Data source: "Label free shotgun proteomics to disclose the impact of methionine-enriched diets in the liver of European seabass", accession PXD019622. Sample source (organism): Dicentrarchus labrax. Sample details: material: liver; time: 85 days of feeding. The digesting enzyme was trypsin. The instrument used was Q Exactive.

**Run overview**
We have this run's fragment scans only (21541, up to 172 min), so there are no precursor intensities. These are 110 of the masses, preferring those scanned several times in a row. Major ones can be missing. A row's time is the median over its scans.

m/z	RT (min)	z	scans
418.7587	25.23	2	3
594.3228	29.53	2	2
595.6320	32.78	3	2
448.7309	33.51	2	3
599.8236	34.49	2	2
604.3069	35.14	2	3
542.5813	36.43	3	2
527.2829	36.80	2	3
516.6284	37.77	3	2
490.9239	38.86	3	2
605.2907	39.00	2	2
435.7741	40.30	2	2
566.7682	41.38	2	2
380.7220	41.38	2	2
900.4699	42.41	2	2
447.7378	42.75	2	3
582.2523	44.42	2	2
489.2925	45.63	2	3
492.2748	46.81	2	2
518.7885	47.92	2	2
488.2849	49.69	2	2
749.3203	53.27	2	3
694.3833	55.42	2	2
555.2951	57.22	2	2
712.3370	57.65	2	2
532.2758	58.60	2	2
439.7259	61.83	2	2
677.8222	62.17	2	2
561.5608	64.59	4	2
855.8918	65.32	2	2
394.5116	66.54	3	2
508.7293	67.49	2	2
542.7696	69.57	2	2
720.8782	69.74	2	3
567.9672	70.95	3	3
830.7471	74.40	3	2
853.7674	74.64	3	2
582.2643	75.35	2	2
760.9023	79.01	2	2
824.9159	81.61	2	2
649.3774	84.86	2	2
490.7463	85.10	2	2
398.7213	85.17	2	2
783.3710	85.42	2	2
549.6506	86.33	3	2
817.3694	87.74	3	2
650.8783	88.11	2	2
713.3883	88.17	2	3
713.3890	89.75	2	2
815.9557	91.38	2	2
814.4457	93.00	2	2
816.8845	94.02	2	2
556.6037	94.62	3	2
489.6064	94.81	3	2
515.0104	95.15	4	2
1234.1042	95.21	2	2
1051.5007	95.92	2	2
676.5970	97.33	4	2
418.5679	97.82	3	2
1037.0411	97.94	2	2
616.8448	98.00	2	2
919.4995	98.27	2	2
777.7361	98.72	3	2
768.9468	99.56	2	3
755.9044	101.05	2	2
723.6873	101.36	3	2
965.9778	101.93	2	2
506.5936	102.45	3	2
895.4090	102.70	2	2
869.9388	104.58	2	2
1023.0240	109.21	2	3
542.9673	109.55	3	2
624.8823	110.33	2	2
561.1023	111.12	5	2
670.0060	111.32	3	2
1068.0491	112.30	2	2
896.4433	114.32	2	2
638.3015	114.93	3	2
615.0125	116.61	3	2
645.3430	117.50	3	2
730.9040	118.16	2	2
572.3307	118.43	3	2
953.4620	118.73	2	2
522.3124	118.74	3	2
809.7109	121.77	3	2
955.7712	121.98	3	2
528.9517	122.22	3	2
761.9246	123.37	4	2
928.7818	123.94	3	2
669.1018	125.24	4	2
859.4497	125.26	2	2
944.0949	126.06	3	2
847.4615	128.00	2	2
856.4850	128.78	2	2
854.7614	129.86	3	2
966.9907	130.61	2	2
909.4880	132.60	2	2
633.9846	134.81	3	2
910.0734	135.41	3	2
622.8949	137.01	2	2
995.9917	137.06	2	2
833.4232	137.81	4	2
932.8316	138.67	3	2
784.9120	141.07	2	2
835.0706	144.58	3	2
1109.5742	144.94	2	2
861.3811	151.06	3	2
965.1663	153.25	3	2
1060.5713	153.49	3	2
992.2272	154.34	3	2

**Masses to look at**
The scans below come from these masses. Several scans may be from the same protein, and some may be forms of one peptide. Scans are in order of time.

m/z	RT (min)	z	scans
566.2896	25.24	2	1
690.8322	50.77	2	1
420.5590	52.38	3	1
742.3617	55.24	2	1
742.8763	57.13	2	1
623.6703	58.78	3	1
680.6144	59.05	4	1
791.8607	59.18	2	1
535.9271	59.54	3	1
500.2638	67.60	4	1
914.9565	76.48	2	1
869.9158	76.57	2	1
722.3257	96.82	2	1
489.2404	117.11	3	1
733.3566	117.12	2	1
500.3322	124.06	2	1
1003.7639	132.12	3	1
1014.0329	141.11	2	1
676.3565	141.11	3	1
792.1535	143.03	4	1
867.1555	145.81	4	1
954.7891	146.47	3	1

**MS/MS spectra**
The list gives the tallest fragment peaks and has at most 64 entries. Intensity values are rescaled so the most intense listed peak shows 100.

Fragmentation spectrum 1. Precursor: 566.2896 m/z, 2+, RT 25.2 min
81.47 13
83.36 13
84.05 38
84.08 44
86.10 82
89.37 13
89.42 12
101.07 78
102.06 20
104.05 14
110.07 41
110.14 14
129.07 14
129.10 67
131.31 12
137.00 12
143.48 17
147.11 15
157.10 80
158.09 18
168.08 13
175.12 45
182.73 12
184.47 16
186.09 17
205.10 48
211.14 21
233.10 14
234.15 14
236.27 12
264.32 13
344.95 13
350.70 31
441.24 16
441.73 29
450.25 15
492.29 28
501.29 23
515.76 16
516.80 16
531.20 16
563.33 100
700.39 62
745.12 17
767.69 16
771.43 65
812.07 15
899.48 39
Assignments: 175.12 -> y(1) +R; 492.29 -> y(4) +AVF; 563.33 -> y(5) +A; 700.39 -> y(6) +H; 350.70 -> y(6)²⁺; 771.43 -> y(7) +A; 899.48 -> y(8) +Q; 450.25 -> y(8)²⁺; 515.76 -> y(9)²⁺ +M; 233.10 -> b(2) +TM; 158.09 -> y(1)-NH3; 441.73 -> y(8)-NH3²⁺; 205.10 -> a(2); 84.05 -> Imm-Q-NH3; 101.07 -> Imm-Q; 104.05 -> Imm-M; 110.07 -> Imm-H
Best candidate: TMQAHAAVFR
P(correct): 99%
Next best: none in contention

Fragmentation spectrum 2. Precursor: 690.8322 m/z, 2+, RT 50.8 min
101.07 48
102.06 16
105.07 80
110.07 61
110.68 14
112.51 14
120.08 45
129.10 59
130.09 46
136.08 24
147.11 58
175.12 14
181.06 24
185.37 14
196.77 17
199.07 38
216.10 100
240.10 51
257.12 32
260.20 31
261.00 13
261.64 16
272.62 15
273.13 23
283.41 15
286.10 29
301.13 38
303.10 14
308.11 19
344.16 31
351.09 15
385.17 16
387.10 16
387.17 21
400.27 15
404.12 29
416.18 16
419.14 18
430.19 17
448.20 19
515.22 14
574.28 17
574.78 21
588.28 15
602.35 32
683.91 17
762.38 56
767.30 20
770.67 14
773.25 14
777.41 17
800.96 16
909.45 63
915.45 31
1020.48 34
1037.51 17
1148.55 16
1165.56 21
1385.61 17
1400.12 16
Assignments: 147.11 -> y(1) +K; 260.20 -> y(2) +L; 602.35 -> y(5) +QDV; 762.38 -> y(6) +C[+57.0215]; 909.45 -> y(7) +F; 1037.51 -> y(8) +Q; 1165.56 -> y(9) +Q; 216.10 -> b(2) +SQ; 344.16 -> b(3) +Q; 129.10 -> y(1)-H2O; 130.09 -> y(1)-NH3; 1020.48 -> y(8)-NH3; 1148.55 -> y(9)-NH3; 574.28 -> y(9)-H2O²⁺; 199.07 -> b(2)-NH3; 404.12 -> int. C[+57.0215]QD; 101.07 -> Imm-Q; 120.08 -> Imm-F; 574.78 -> y(9)-H2O²⁺ 13C
Best candidate: SQQQFC[+57.0215]QDVLK
P(correct): 99%
Next best: none in contention

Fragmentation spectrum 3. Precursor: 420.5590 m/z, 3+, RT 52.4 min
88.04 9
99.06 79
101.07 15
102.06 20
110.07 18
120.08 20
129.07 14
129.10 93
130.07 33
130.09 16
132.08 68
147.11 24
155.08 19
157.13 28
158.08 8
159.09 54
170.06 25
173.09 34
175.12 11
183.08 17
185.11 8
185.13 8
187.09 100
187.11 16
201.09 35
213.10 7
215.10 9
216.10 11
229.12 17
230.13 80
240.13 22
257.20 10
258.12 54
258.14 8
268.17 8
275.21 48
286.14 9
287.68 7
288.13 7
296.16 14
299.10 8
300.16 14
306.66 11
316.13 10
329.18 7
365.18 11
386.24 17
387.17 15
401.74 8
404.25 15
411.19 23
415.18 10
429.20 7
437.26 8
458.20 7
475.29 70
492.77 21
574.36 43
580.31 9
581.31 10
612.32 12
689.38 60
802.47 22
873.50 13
Assignments: 147.11 -> y(1) +K; 275.21 -> y(2) +K; 404.25 -> y(3) +E; 475.29 -> y(4) +A; 574.36 -> y(5) +V; 287.68 -> y(5)²⁺; 689.38 -> y(6) +D; 802.47 -> y(7) +L; 401.74 -> y(7)²⁺; 873.50 -> y(8) +A; 437.26 -> y(8)²⁺; 258.12 -> b(2) +AW; 387.17 -> b(3) +E; 458.20 -> b(4) +A; 129.10 -> y(1)-H2O; 130.09 -> y(1)-NH3; 257.20 -> y(2)-H2O; 386.24 -> y(3)-H2O; 492.77 -> y(9)-H2O²⁺; 230.13 -> a(2); 286.14 -> int. DVA; 300.16 -> int. ALD; 329.18 -> int. AEK; 415.18 -> int. DVAE; 429.20 -> int. EALD; 88.04 -> Imm-D; 102.06 -> Imm-E; 159.09 -> Imm-W
Best candidate: AWEALDVAEKK
P(correct): 99%
Next best: none in contention

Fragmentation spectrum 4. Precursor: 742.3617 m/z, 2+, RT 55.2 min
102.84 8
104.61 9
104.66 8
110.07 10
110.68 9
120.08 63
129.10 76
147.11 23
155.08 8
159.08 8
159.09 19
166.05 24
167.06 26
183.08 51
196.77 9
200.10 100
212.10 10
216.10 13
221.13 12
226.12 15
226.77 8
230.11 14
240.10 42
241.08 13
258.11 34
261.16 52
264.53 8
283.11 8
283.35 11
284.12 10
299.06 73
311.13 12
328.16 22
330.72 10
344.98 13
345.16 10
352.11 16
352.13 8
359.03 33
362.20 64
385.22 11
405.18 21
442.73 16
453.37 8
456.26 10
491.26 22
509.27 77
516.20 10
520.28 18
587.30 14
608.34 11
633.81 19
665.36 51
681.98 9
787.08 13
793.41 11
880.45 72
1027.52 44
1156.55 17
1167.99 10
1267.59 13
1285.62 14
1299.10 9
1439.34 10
Assignments: 147.11 -> y(1) +K; 261.16 -> y(2) +N; 362.20 -> y(3) +T; 509.27 -> y(4) +F; 608.34 -> y(5) +V; 665.36 -> y(6) +G; 793.41 -> y(7) +Q; 880.45 -> y(8) +S; 1027.52 -> y(9) +F; 1156.55 -> y(10) +E; 200.10 -> b(2) +AQ; 328.16 -> b(3) +Q; 129.10 -> y(1)-H2O; 491.26 -> y(4)-H2O; 1267.59 -> y(11)-NH3; 633.81 -> y(11)-H2O²⁺; 183.08 -> b(2)-NH3; 311.13 -> b(3)-NH3; 216.10 -> int. SQ; 230.11 -> int. QE-CO; 240.10 -> int. QE-H2O; 258.11 -> int. QE; 405.18 -> int. QEF; 120.08 -> Imm-F
Best candidate: AQQEFSQGVFTNK
P(correct): 99%
Next best: none in contention

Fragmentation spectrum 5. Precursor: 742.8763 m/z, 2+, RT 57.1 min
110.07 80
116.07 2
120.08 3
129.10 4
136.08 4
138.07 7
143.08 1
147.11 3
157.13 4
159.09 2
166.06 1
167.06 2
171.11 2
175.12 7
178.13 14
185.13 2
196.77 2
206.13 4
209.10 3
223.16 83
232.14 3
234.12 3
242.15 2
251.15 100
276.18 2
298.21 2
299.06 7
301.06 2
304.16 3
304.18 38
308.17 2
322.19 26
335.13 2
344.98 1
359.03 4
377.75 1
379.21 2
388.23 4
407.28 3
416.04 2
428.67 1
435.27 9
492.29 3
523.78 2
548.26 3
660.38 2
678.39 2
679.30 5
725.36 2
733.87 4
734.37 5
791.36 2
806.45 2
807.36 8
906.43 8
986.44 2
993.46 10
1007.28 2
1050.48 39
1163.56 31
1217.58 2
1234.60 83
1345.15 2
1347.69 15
Assignments: 175.12 -> y(1) +R; 232.14 -> y(2) +G; 388.23 -> y(4) +GV; 548.26 -> y(5) +C[+57.0215]; 679.30 -> y(6) +M; 807.36 -> y(7) +Q; 906.43 -> y(8) +V; 993.46 -> y(9) +S; 1050.48 -> y(10) +G; 1163.56 -> y(11) +L; 1234.60 -> y(12) +A; 1347.69 -> y(13) +L; 251.15 -> b(2) +HL; 322.19 -> b(3) +A; 435.27 -> b(4) +L; 492.29 -> b(5) +G; 678.39 -> b(7) +SV; 806.45 -> b(8) +Q; 1217.58 -> y(12)-NH3; 304.18 -> b(3)-H2O; 660.38 -> b(7)-H2O; 223.16 -> a(2); 407.28 -> a(4); 733.87 -> parent-H2O²⁺; 734.37 -> parent-NH3²⁺; 157.13 -> int. LA-CO; 171.11 -> int. LG; 185.13 -> int. LA; 242.15 -> int. ALG; 298.21 -> int. LAL; 110.07 -> Imm-H
Best candidate: HLALGSVQMC[+57.0215]GVGR
P(correct): 99%
Next best: none in contention

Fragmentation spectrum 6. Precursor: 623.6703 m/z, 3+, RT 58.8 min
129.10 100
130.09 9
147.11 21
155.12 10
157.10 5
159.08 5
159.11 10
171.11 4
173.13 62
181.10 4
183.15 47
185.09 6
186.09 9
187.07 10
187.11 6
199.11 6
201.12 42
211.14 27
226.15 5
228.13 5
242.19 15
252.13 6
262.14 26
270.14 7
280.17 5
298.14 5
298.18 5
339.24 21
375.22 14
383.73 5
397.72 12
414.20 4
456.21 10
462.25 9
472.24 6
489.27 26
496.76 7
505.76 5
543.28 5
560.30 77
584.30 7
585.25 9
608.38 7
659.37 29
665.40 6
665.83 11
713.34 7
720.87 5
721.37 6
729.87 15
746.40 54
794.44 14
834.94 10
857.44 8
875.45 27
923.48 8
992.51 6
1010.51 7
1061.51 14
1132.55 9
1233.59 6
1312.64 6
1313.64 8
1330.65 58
Assignments: 147.11 -> y(1) +K; 262.14 -> y(2) +D; 375.22 -> y(3) +L; 489.27 -> y(4) +N; 560.30 -> y(5) +A; 659.37 -> y(6) +V; 746.40 -> y(7) +S; 875.45 -> y(8) +E; 1061.51 -> y(10) +GE; 1132.55 -> y(11) +A; 1233.59 -> y(12) +T; 1330.65 -> y(13) +P; 665.83 -> y(13)²⁺; 729.87 -> y(14)²⁺ +K; 834.94 -> y(16)²⁺ +PL; 201.12 -> b(2) +LS; 298.18 -> b(3) +P; 129.10 -> y(1)-H2O; 130.09 -> y(1)-NH3; 472.24 -> y(4)-NH3; 543.28 -> y(5)-NH3; 857.44 -> y(8)-H2O; 1312.64 -> y(13)-H2O; 720.87 -> y(14)-H2O²⁺; 280.17 -> b(3)-H2O; 173.13 -> a(2); 157.10 -> int. SP-CO; 159.08 -> int. GE-CO; 159.11 -> int. SV-CO; 171.11 -> int. VA; 181.10 -> int. PT-H2O; 183.15 -> int. PL-CO; 185.09 -> int. SP; 186.09 -> int. AN; 187.07 -> int. GE; 187.11 -> int. SV; 199.11 -> int. PT; 211.14 -> int. PL; 226.15 -> int. KP; 228.13 -> int. NL; 242.19 -> int. LK; 252.13 -> int. PTA-H2O; 270.14 -> int. PTA; 339.24 -> int. PLK; 414.20 -> int. ANLD; 456.21 -> int. PTAGE; 585.25 -> int. PTAGEE; 608.38 -> int. PLKPTA; 721.37 -> y(14)-H2O²⁺ 13C; 1313.64 -> y(13)-H2O 13C
Best candidate: LSPLKPTAGEESVANLDK
P(correct): 99%
Next best: none in contention

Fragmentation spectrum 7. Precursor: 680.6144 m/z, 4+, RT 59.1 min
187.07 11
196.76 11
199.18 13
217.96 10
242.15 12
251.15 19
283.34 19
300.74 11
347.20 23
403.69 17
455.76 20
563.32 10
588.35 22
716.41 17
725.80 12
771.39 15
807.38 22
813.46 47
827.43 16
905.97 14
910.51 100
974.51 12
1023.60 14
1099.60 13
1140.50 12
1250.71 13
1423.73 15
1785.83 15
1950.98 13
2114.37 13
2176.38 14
Assignments: 347.20 -> y(3) +ATR; 588.35 -> y(5) +QL; 716.41 -> y(6) +Q; 813.46 -> y(7) +P; 910.51 -> y(8) +P; 455.76 -> y(8)²⁺; 1023.60 -> y(9) +L; 403.69 -> b(8)²⁺; 771.39 -> b(14)-H2O²⁺; 242.15 -> int. LQ; 251.15 -> int. LH
Best candidate: GVGPDKDHVYLQLHHLPPQQLATR
P(correct): 90%
Next best: none in contention

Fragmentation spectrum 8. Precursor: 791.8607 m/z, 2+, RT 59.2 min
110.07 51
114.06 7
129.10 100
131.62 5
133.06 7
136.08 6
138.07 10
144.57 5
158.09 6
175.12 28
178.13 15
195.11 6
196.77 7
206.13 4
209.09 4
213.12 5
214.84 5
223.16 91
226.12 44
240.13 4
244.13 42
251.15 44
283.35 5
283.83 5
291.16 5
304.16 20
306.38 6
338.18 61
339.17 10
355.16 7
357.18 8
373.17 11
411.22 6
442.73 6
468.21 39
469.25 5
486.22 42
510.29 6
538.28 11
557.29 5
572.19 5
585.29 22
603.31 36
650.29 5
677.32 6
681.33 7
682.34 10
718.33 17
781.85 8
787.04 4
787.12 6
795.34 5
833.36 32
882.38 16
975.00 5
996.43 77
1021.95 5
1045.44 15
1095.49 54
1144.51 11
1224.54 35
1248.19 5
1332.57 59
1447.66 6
Assignments: 175.12 -> y(1) +R; 338.18 -> y(2) +Y; 795.34 -> y(7); 882.38 -> y(8) +S; 1045.44 -> y(9) +Y; 1144.51 -> y(10) +V; 1332.57 -> y(12) +GM; 251.15 -> b(2) +HI; 538.28 -> b(5) +GMV; 158.09 -> y(1)-NH3; 223.16 -> a(2); 510.29 -> a(5); 110.07 -> Imm-H; 136.08 -> Imm-Y
Best candidate: HIGMVYSGMGPDYR
P(correct): 99%
Next best: none in contention

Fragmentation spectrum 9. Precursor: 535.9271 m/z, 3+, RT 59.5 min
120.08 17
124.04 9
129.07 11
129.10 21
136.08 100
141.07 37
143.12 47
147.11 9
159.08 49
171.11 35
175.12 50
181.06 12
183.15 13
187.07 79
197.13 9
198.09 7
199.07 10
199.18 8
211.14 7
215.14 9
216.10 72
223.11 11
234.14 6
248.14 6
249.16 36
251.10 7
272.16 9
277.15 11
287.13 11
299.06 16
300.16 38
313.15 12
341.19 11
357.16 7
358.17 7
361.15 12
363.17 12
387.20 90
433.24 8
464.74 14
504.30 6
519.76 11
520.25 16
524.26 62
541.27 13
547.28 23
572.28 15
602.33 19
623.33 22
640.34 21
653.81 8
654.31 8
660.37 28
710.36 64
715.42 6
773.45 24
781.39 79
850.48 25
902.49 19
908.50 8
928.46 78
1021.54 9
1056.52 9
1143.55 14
Assignments: 175.12 -> y(1) +R; 387.20 -> y(3) +PD; 524.26 -> y(4) +H; 623.33 -> y(5) +V; 710.36 -> y(6) +S; 781.39 -> y(7) +A; 928.46 -> y(8) +F; 464.74 -> y(8)²⁺; 1056.52 -> y(9) +Q; 1143.55 -> y(10) +S; 572.28 -> y(10)²⁺; 653.81 -> y(11)²⁺ +Y; 187.07 -> b(2) +GE; 300.16 -> b(3) +I; 519.76 -> y(9)-H2O²⁺; 520.25 -> y(9)-NH3²⁺; 159.08 -> a(2); 272.16 -> a(3); 198.09 -> int. SQ-H2O; 216.10 -> int. SQ; 223.11 -> int. YS-CO; 249.16 -> int. IY-CO; 251.10 -> int. YS; 277.15 -> int. IY; 363.17 -> int. SQF; 120.08 -> Imm-F; 136.08 -> Imm-Y; 654.31 -> y(11)²⁺ 13C
Best candidate: GEIYSQFASVHPDR
P(correct): 99%
Next best: none in contention
Another precursor seems to contribute: GLELLNAQSK (2+, m/z 536.81): 147.11 -> y(1); 171.11 -> b(2); 234.14 -> y(2); 433.24 -> y(4); 547.28 -> y(5); 660.37 -> y(6); 773.45 -> y(7); 902.49 -> y(8)

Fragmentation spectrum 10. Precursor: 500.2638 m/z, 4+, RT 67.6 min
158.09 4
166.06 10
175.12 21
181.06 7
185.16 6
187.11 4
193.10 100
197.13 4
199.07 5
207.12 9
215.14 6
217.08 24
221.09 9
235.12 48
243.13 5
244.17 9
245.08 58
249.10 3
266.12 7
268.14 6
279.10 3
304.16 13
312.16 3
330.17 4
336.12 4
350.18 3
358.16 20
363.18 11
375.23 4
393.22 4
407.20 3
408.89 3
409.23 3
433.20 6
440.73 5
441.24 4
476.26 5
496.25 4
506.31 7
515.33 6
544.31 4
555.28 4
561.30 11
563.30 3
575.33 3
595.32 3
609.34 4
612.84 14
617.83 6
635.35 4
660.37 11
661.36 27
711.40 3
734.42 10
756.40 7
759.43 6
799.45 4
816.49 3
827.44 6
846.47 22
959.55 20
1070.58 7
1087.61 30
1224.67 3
Assignments: 175.12 -> y(1) +R; 304.16 -> y(2) +E; 433.20 -> y(3) +E; 561.30 -> y(4) +K; 660.37 -> y(5) +V; 759.43 -> y(6) +V; 846.47 -> y(7) +S; 959.55 -> y(8) +I; 1087.61 -> y(9) +Q; 544.31 -> y(9)²⁺; 1224.67 -> y(10) +H; 612.84 -> y(10)²⁺; 408.89 -> y(10)³⁺; 661.36 -> y(11)²⁺ +P; 441.24 -> y(11)³⁺; 221.09 -> b(2) +GY; 336.12 -> b(3) +D; 158.09 -> y(1)-NH3; 1070.58 -> y(9)-NH3; 193.10 -> a(2); 187.11 -> int. SV; 197.13 -> int. VP; 207.12 -> int. PH-CO; 215.14 -> int. EL-CO; 217.08 -> int. DE-CO; 235.12 -> int. PH; 243.13 -> int. EL; 245.08 -> int. DE; 266.12 -> int. HQ; 279.10 -> int. YD; 358.16 -> int. DEL; 363.18 -> int. PHQ; 476.26 -> int. PHQI; 563.30 -> int. PHQIS; 409.23 -> y(10)³⁺ 13C
Best candidate: GYDELVPHQISVVKEER
P(correct): 99%
Next best: none in contention

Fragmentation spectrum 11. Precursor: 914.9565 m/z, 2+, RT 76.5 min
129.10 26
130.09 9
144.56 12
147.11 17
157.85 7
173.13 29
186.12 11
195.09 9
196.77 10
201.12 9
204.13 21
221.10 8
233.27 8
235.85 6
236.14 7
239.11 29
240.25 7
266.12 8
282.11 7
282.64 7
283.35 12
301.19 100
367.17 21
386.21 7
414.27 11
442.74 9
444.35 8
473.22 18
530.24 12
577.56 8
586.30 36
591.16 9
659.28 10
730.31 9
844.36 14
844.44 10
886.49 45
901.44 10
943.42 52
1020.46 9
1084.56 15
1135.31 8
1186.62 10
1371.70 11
Assignments: 147.11 -> y(1) +K; 204.13 -> y(2) +G; 301.19 -> y(3) +P; 414.27 -> y(4) +I; 886.49 -> y(8); 239.11 -> b(2) +TH; 367.17 -> b(3) +Q; 530.24 -> b(4) +Y; 659.28 -> b(5) +E; 730.31 -> b(6) +A; 844.36 -> b(7) +N; 943.42 -> b(8) +V; 129.10 -> y(1)-H2O; 130.09 -> y(1)-NH3; 186.12 -> y(2)-H2O; 221.10 -> b(2)-H2O; 266.12 -> int. HQ; 473.22 -> int. PPMF; 586.30 -> int. PPMFI
Best candidate: THQYEANVPPMFIPGK
P(correct): 99%
Next best: none in contention

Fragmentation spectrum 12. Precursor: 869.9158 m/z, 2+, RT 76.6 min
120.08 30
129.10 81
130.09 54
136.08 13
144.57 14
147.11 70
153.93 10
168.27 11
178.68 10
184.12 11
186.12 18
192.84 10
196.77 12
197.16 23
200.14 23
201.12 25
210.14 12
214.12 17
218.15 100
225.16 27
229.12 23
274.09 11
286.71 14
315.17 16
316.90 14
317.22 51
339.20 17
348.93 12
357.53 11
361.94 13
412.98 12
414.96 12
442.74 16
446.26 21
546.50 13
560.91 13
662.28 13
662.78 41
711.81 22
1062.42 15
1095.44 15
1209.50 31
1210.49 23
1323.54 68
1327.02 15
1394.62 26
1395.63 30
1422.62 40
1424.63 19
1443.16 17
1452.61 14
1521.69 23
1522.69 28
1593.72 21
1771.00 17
Assignments: 147.11 -> y(1) +K; 218.15 -> y(2) +A; 317.22 -> y(3) +V; 229.12 -> b(2) +ID; 1062.42 -> b(9); 1209.50 -> b(10) +F; 1323.54 -> b(11) +N; 662.28 -> b(11)²⁺; 1422.62 -> b(12) +V; 711.81 -> b(12)²⁺; 1521.69 -> b(13) +V; 129.10 -> y(1)-H2O; 130.09 -> y(1)-NH3; 200.14 -> y(2)-H2O; 201.12 -> a(2); 1394.62 -> a(12); 186.12 -> int. NV-CO; 214.12 -> int. NV; 120.08 -> Imm-F; 1395.63 -> a(12) 13C; 1522.69 -> b(13) 13C
Best candidate: IDMNMRDEGFNVVAK
P(correct): 99%
Next best: none in contention

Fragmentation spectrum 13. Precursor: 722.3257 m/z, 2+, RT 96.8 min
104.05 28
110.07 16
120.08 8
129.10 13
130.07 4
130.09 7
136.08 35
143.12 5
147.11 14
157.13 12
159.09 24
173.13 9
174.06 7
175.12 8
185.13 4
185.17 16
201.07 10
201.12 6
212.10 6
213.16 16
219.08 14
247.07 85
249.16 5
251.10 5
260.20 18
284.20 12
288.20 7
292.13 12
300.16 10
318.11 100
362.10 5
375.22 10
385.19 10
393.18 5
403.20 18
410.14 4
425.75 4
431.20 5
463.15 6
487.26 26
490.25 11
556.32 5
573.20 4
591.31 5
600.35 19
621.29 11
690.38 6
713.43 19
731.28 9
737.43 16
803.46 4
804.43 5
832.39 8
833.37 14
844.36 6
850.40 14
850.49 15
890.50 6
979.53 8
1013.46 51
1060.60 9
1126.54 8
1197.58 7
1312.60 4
Assignments: 147.11 -> y(1) +K; 260.20 -> y(2) +L; 375.22 -> y(3) +D; 490.25 -> y(4) +D; 621.29 -> y(5) +M; 850.40 -> y(7) +QT; 1013.46 -> y(8) +Y; 1126.54 -> y(9) +I; 1197.58 -> y(10) +A; 1312.60 -> y(11) +D; 247.07 -> b(2) +MD; 318.11 -> b(3) +A; 431.20 -> b(4) +I; 129.10 -> y(1)-H2O; 130.09 -> y(1)-NH3; 832.39 -> y(7)-H2O; 833.37 -> y(7)-NH3; 219.08 -> a(2); 403.20 -> a(4); 157.13 -> int. AI-CO; 185.13 -> int. AI; 292.13 -> int. YQ; 300.16 -> int. DAI; 362.10 -> int. MDD; 393.18 -> int. YQT; 463.15 -> int. TMDD; 104.05 -> Imm-M; 136.08 -> Imm-Y
Best candidate: MDAIYQTMDDLK
P(correct): 99%
Next best: none in contention

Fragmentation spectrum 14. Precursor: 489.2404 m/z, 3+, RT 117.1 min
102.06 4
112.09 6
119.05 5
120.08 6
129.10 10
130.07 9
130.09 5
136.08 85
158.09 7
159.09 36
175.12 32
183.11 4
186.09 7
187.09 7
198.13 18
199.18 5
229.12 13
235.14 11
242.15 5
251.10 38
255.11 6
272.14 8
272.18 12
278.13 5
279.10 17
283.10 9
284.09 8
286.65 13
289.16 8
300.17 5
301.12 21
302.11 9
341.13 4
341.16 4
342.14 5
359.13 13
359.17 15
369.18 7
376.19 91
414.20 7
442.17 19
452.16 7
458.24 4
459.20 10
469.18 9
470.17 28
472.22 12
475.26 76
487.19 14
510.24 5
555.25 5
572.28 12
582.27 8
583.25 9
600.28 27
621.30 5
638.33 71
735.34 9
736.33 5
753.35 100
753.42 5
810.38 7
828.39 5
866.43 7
Assignments: 175.12 -> y(1) +R; 289.16 -> y(2) +N; 376.19 -> y(3) +S; 475.26 -> y(4) +V; 638.33 -> y(5) +Y; 753.35 -> y(6) +D; 866.43 -> y(7) +I; 186.09 -> b(2) +QG; 301.12 -> b(3) +D; 487.19 -> b(4) +W; 600.28 -> b(5) +L; 828.39 -> b(7) +ID; 272.14 -> y(2)-NH3; 359.17 -> y(3)-NH3; 458.24 -> y(4)-NH3; 621.30 -> y(5)-NH3; 735.34 -> y(6)-H2O; 736.33 -> y(6)-NH3; 283.10 -> b(3)-H2O; 284.09 -> b(3)-NH3; 469.18 -> b(4)-H2O; 470.17 -> b(4)-NH3; 582.27 -> b(5)-H2O; 583.25 -> b(5)-NH3; 810.38 -> b(7)-H2O; 158.09 -> a(2); 459.20 -> a(4); 572.28 -> a(5); 229.12 -> int. ID; 251.10 -> int. DY-CO; 272.18 -> int. WL-CO; 279.10 -> int. DY; 300.17 -> int. WL; 302.11 -> int. DW; 359.13 -> int. GDW; 472.22 -> int. GDWL; 112.09 -> Imm-R-NH3; 136.08 -> Imm-Y; 159.09 -> Imm-W
Best candidate: QGDWLIDYVSNR
P(correct): 99%
Next best: none in contention

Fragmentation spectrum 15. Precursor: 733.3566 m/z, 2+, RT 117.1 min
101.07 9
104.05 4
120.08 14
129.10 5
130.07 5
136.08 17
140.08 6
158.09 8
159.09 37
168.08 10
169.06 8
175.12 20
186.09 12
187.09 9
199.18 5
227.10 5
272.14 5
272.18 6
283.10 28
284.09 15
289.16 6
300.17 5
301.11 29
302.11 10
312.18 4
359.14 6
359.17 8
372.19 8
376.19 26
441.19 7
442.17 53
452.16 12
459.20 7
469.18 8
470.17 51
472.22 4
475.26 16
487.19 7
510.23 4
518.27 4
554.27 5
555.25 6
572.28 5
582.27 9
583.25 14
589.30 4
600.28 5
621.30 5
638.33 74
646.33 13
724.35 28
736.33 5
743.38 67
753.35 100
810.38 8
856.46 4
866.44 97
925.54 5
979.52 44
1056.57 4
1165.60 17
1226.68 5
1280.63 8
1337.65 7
The same neutral mass as scan 14, at another charge and at about the same time. Shared peaks include that scan's b(5), y(1), y(2), y(3), y(4), y(5), y(6) and y(7).
Assignments: 175.12 -> y(1) +R; 289.16 -> y(2) +N; 376.19 -> y(3) +S; 475.26 -> y(4) +V; 638.33 -> y(5) +Y; 753.35 -> y(6) +D; 866.44 -> y(7) +I; 979.52 -> y(8) +L; 1165.60 -> y(9) +W; 1280.63 -> y(10) +D; 1337.65 -> y(11) +G; 186.09 -> b(2) +QG; 301.11 -> b(3) +D; 487.19 -> b(4) +W; 600.28 -> b(5) +L; 272.14 -> y(2)-NH3; 359.17 -> y(3)-NH3; 621.30 -> y(5)-NH3; 736.33 -> y(6)-NH3; 168.08 -> b(2)-H2O; 169.06 -> b(2)-NH3; 283.10 -> b(3)-H2O; 284.09 -> b(3)-NH3; 469.18 -> b(4)-H2O; 470.17 -> b(4)-NH3; 582.27 -> b(5)-H2O; 583.25 -> b(5)-NH3; 810.38 -> b(7)-H2O; 101.07 -> a(1); 158.09 -> a(2); 459.20 -> a(4); 572.28 -> a(5); 724.35 -> parent-H2O²⁺; 272.18 -> int. WL-CO; 300.17 -> int. WL; 302.11 -> int. DW; 359.14 -> int. GDW; 472.22 -> int. GDWL; 136.08 -> Imm-Y; 159.09 -> Imm-W
Best candidate: QGDWLIDYVSNR
P(correct): 99%
Next best: none in contention

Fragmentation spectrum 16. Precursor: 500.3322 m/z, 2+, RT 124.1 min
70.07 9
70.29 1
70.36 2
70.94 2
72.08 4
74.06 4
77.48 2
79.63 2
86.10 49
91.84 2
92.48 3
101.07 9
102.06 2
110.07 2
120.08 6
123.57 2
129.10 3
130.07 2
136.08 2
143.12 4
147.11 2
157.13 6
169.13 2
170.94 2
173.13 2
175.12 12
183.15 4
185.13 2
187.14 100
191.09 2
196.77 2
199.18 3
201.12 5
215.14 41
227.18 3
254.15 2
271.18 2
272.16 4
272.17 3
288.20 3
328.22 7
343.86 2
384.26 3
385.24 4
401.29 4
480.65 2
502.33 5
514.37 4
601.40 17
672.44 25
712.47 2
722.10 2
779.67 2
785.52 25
Assignments: 175.12 -> y(1) +R; 288.20 -> y(2) +L; 401.29 -> y(3) +L; 514.37 -> y(4) +L; 601.40 -> y(5) +S; 672.44 -> y(6) +A; 785.52 -> y(7) +L; 215.14 -> b(2) +TL; 328.22 -> b(3) +L; 271.18 -> y(2)-NH3; 384.26 -> y(3)-NH3; 74.06 -> a(1); 187.14 -> a(2); 157.13 -> int. LA-CO; 173.13 -> int. SL-CO; 185.13 -> int. LA; 199.18 -> int. LL-CO; 201.12 -> int. SL; 227.18 -> int. LL; 254.15 -> int. LAS-H2O; 272.16 -> int. LAS; 385.24 -> int. LLAS; 86.10 -> Imm-L/I
Best candidate: TLLASLLLR
P(correct): 99%
Next best: none in contention

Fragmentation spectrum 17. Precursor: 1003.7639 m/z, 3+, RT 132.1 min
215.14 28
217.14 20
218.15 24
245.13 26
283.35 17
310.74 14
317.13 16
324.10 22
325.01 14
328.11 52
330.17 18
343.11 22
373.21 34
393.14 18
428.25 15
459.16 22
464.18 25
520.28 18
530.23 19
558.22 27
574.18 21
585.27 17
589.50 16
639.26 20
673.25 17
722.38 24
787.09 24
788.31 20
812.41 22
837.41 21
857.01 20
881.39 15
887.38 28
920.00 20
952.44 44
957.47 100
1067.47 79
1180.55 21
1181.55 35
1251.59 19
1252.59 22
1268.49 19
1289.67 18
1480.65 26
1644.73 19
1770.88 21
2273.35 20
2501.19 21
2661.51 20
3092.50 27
Assignments: 218.15 -> y(2) +AK; 722.38 -> y(6); 837.41 -> y(7) +D; 952.44 -> y(8) +N[+0.9840]; 1067.47 -> y(9) +D; 1180.55 -> y(10) +L; 1251.59 -> y(11) +A; 1480.65 -> y(13) +DN; 215.14 -> b(2) +TL; 330.17 -> b(3) +D; 788.31 -> b(7); 887.38 -> b(8) +V; 428.25 -> y(4)-NH3; 639.26 -> b(6)-H2O; 317.13 -> int. C[+57.0215]GV; 328.11 -> int. DPD; 393.14 -> int. YDN; 459.16 -> int. PDDM; 464.18 -> int. YDNA; 558.22 -> int. PDDMV; 1252.59 -> y(11) 13C
Best candidate: TLDPDDMVYC[+57.0215]GVYDNALDN[+0.9840]DNYNLAK
P(correct): 90%
Next best: none in contention

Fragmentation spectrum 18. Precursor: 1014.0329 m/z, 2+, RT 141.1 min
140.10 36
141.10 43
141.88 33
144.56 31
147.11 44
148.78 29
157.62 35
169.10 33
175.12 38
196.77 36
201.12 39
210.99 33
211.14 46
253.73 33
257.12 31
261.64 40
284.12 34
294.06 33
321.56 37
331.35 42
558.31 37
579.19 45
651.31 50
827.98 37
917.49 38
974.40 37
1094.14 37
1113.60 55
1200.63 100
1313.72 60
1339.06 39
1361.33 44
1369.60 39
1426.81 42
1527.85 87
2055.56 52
Assignments: 175.12 -> y(1) +R; 651.31 -> y(5); 1113.60 -> y(9); 1200.63 -> y(10) +S; 1313.72 -> y(11) +L; 1426.81 -> y(12) +L; 1527.85 -> y(13) +T; 284.12 -> int. GPE
Best candidate: SGPEETLLSHLLVFEAER
P(correct): 90%
Next best: none in contention

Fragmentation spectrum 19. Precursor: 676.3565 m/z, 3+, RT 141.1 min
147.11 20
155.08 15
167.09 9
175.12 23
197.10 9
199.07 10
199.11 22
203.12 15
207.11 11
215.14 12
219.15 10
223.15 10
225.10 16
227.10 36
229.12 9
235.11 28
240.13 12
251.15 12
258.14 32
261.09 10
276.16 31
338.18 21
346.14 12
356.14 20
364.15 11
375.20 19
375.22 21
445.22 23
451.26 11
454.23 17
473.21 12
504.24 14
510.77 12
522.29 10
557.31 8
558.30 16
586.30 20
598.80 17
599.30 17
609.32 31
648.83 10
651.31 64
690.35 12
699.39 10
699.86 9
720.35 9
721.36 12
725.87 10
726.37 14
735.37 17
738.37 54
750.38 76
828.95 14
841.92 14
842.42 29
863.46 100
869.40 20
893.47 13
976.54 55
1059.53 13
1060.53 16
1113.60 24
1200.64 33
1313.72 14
Same neutral mass as scan 18, in a different charge state and at about the same time. The peaks in common include that scan's y(1), y(5), y(9), y(10) and y(11).
Assignments: 175.12 -> y(1) +R; 375.20 -> y(3) +AE; 504.24 -> y(4) +E; 651.31 -> y(5) +F; 750.38 -> y(6) +V; 863.46 -> y(7) +L; 976.54 -> y(8) +L; 1113.60 -> y(9) +H; 557.31 -> y(9)²⁺; 1200.64 -> y(10) +S; 1313.72 -> y(11) +L; 828.95 -> y(14)²⁺ +ETL; 893.47 -> y(15)²⁺ +E; 338.18 -> int. LSH; 356.14 -> int. PEE; 451.26 -> int. LLSH
Best candidate: SGPEETLLSHLLVFEAER
P(correct): 99%
Next best: none in contention

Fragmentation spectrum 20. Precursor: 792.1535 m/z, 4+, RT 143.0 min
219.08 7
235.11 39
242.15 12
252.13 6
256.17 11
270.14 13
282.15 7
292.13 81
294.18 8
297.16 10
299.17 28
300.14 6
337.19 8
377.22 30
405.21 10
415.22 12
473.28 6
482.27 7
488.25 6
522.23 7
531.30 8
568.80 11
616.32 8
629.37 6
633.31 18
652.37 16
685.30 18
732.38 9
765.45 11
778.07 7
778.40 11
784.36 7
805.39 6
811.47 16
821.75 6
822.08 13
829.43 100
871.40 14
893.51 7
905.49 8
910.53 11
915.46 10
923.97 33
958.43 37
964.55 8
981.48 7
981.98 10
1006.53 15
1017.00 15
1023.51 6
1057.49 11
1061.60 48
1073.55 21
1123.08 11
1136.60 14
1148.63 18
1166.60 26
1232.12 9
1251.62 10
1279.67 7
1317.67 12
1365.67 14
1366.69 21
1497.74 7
Assignments: 473.28 -> y(4); 633.31 -> y(5) +C[+57.0215]; 732.38 -> y(6) +V; 829.43 -> y(7) +P; 415.22 -> y(7)²⁺; 1023.51 -> y(9) +GH; 1136.60 -> y(10) +L; 568.80 -> y(10)²⁺; 1251.62 -> y(11) +D; 1365.67 -> y(12) +N; 923.97 -> y(16)²⁺; 616.32 -> y(16)³⁺; 981.48 -> y(17)²⁺ +D; 1017.00 -> y(18)²⁺ +A; 1073.55 -> y(19)²⁺ +L; 1123.08 -> y(20)²⁺ +V; 1166.60 -> y(21)²⁺ +S; 778.07 -> y(21)³⁺; 1232.12 -> y(22)²⁺ +M; 821.75 -> y(22)³⁺; 235.11 -> b(2) +YA; 292.13 -> b(3) +G; 405.21 -> b(4) +L; 915.46 -> y(16)-NH3²⁺; 377.22 -> a(4); 219.08 -> int. MS; 242.15 -> int. LQ; 299.17 -> int. GLQ; 482.27 -> int. DIRP; 778.40 -> y(21)³⁺ 13C; 822.08 -> y(22)³⁺ 13C; 981.98 -> y(17)²⁺ 13C
Best candidate: YAGLQGLMSVLADIRPN[+0.9840]NDLGHPVC[+57.0215]ANLR
P(correct): 80%
Next best: YAGLQGLMSVLADIRPNN[+0.9840]DLGHPVC[+57.0215]ANLR (prob. 15%)
Same sequence; the site is what is uncertain.

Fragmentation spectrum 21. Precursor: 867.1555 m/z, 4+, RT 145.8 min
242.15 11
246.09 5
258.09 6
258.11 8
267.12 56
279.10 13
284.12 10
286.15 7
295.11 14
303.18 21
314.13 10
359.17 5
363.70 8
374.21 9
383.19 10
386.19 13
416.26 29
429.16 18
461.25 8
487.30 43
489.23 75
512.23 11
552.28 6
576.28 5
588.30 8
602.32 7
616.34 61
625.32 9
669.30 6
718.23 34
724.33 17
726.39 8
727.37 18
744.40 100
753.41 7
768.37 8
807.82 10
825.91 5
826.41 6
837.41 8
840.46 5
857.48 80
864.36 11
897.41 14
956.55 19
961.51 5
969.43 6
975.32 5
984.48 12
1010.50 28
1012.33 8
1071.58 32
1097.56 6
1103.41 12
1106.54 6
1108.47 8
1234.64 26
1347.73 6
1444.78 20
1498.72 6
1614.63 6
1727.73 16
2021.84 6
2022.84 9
Assignments: 303.18 -> y(2) +QR; 416.26 -> y(3) +L; 487.30 -> y(4) +A; 616.34 -> y(5) +E; 744.40 -> y(6) +Q; 857.48 -> y(7) +I; 956.55 -> y(8) +V; 1071.58 -> y(9) +D; 1234.64 -> y(10) +Y; 1347.73 -> y(11) +L; 1444.78 -> y(12) +P; 295.11 -> b(2) +MY; 1012.33 -> b(8); 2021.84 -> b(17); 286.15 -> y(2)-NH3; 726.39 -> y(6)-H2O; 727.37 -> y(6)-NH3; 363.70 -> y(6)-H2O²⁺; 840.46 -> y(7)-NH3; 267.12 -> a(2); 242.15 -> int. IQ; 258.09 -> int. PC[+57.0215]; 258.11 -> int. QE; 279.10 -> int. YD; 284.12 -> int. PGE; 314.13 -> int. PTD; 374.21 -> int. PLY; 383.19 -> int. PGEV; 386.19 -> int. PC[+57.0215]K; 429.16 -> int. PTDD; 489.23 -> int. PLYD; 512.23 -> int. PGEVE; 625.32 -> int. PGEVEL; 669.30 -> int. PC[+57.0215]KPGE; 718.23 -> int. PTDDC[+57.0215]E; 2022.84 -> b(17) 13C
Best candidate: MYPTDDC[+57.0215]EPC[+57.0215]KPGEVELPLYDVIQEALQR
P(correct): 90%
Next best: none in contention

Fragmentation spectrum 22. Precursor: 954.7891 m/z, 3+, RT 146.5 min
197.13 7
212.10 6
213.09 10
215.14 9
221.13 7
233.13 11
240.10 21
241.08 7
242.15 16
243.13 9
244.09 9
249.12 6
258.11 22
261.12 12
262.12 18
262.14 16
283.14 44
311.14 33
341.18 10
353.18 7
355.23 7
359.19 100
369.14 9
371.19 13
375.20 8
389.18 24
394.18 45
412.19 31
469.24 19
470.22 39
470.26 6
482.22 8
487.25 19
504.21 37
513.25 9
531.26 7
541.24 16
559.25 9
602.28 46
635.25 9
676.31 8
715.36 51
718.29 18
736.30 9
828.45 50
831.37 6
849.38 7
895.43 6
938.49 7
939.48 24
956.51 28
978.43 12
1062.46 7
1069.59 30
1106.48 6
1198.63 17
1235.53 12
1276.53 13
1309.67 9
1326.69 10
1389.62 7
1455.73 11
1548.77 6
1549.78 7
Assignments: 262.14 -> y(2) +DK; 359.19 -> y(3) +P; 487.25 -> y(4) +Q; 602.28 -> y(5) +D; 715.36 -> y(6) +L; 828.45 -> y(7) +L; 956.51 -> y(8) +Q; 1069.59 -> y(9) +L; 1198.63 -> y(10) +E; 1326.69 -> y(11) +Q; 1455.73 -> y(12) +E; 311.14 -> b(2) +YF; 412.19 -> b(3) +T; 559.25 -> b(4) +F; 1062.46 -> b(8); 341.18 -> y(3)-H2O; 469.24 -> y(4)-H2O; 470.22 -> y(4)-NH3; 938.49 -> y(8)-H2O; 939.48 -> y(8)-NH3; 1309.67 -> y(11)-NH3; 394.18 -> b(3)-H2O; 541.24 -> b(4)-H2O; 1276.53 -> b(10)-H2O; 1389.62 -> b(11)-H2O; 283.14 -> a(2); 531.26 -> a(4); 197.13 -> int. TL-H2O; 213.09 -> int. PD; 215.14 -> int. TL; 221.13 -> int. FT-CO; 233.13 -> int. PY-CO; 240.10 -> int. EQ-H2O; 242.15 -> int. LQ; 243.13 -> int. LE; 244.09 -> int. QD; 249.12 -> int. FT; 258.11 -> int. EQ; 261.12 -> int. PY; 353.18 -> int. LEQ-H2O; 355.23 -> int. LQL; 371.19 -> int. LEQ; 389.18 -> int. PYQ; 470.26 -> int. QLLD; 504.21 -> int. PYQD; 635.25 -> int. PYQDM; 736.30 -> int. PYQDMT
Best candidate: YFTFPYQDMTLEQELQLLDQPDK
P(correct): 99%
Next best: none in contention

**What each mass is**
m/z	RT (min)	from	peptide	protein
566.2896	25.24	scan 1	TMQAHAAVFR	Succinate dehydrogenase [ubiquinone] flavoprotein subunit, mitochondrial (A0A8C4GFF4)
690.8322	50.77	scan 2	SQQQFC[+57.0215]QDVLK	uggt2
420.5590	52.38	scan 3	AWEALDVAEKK	agla
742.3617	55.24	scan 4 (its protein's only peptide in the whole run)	AQQEFSQGVFTNK	scamp2 (rests on one peptide)
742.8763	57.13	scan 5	HLALGSVQMC[+57.0215]GVGR	agla
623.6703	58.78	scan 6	LSPLKPTAGEESVANLDK	Succinate dehydrogenase [ubiquinone] flavoprotein subunit, mitochondrial (A0A8C4GFF4)
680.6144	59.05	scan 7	GVGPDKDHVYLQLHHLPPQQLATR	Succinate dehydrogenase [ubiquinone] flavoprotein subunit, mitochondrial (A0A8C4GFF4)
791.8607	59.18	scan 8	HIGMVYSGMGPDYR	psma2a
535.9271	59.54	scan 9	GEIYSQFASVHPDR	Uncharacterized protein (A0A8P4G6Q0)
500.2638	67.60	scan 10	GYDELVPHQISVVKEER	agla
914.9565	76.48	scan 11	THQYEANVPPMFIPGK	agla
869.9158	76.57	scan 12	IDMNMRDEGFNVVAK	agla
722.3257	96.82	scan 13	MDAIYQTMDDLK	Succinate dehydrogenase [ubiquinone] flavoprotein subunit, mitochondrial (A0A8C4GFF4)
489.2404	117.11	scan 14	QGDWLIDYVSNR	agla
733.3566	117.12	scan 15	QGDWLIDYVSNR	agla
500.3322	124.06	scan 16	TLLASLLLR	Ras GTPase-activating protein 1 (A0A8C4P136)
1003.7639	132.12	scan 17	TLDPDDMVYC[+57.0215]GVYDNALDN[+0.9840]DNYNLAK	agla
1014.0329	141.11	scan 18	SGPEETLLSHLLVFEAER	Uncharacterized protein (A0A8P4G6Q0)
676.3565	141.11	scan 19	SGPEETLLSHLLVFEAER	Uncharacterized protein (A0A8P4G6Q0)
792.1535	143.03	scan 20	YAGLQGLMSVLADIRPN[+0.9840]NDLGHPVC[+57.0215]ANLR (site uncertain)	agla
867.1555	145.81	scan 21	MYPTDDC[+57.0215]EPC[+57.0215]KPGEVELPLYDVIQEALQR	agla
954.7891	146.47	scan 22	YFTFPYQDMTLEQELQLLDQPDK	agla

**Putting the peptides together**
- Scans 1, 6, 7 and 13: 4 peptides of Succinate dehydrogenase [ubiquinone] flavoprotein subunit, mitochondrial (A0A8C4GFF4). These scans cover residues 429-452, 554-571, 591-600 and 612-623 of its 737 residues.
- Scans 3, 5, 10, 11, 12, 14, 15, 17, 20, 21 and 22: 10 peptides of Glycogen debranching enzyme (agla, A0A8P4GJJ5). These scans cover residues 433-455, 663-679, 760-775, 937-977, 1043-1056, 1186-1214, 1230-1244, 1401-1411 and 1420-1445 of its 1534 residues.
- Scans 9, 18 and 19: 2 peptides of Uncharacterized protein (zgc:154075, A0A8P4G6Q0). These scans cover residues 26-39 and 404-421 of its 437 residues.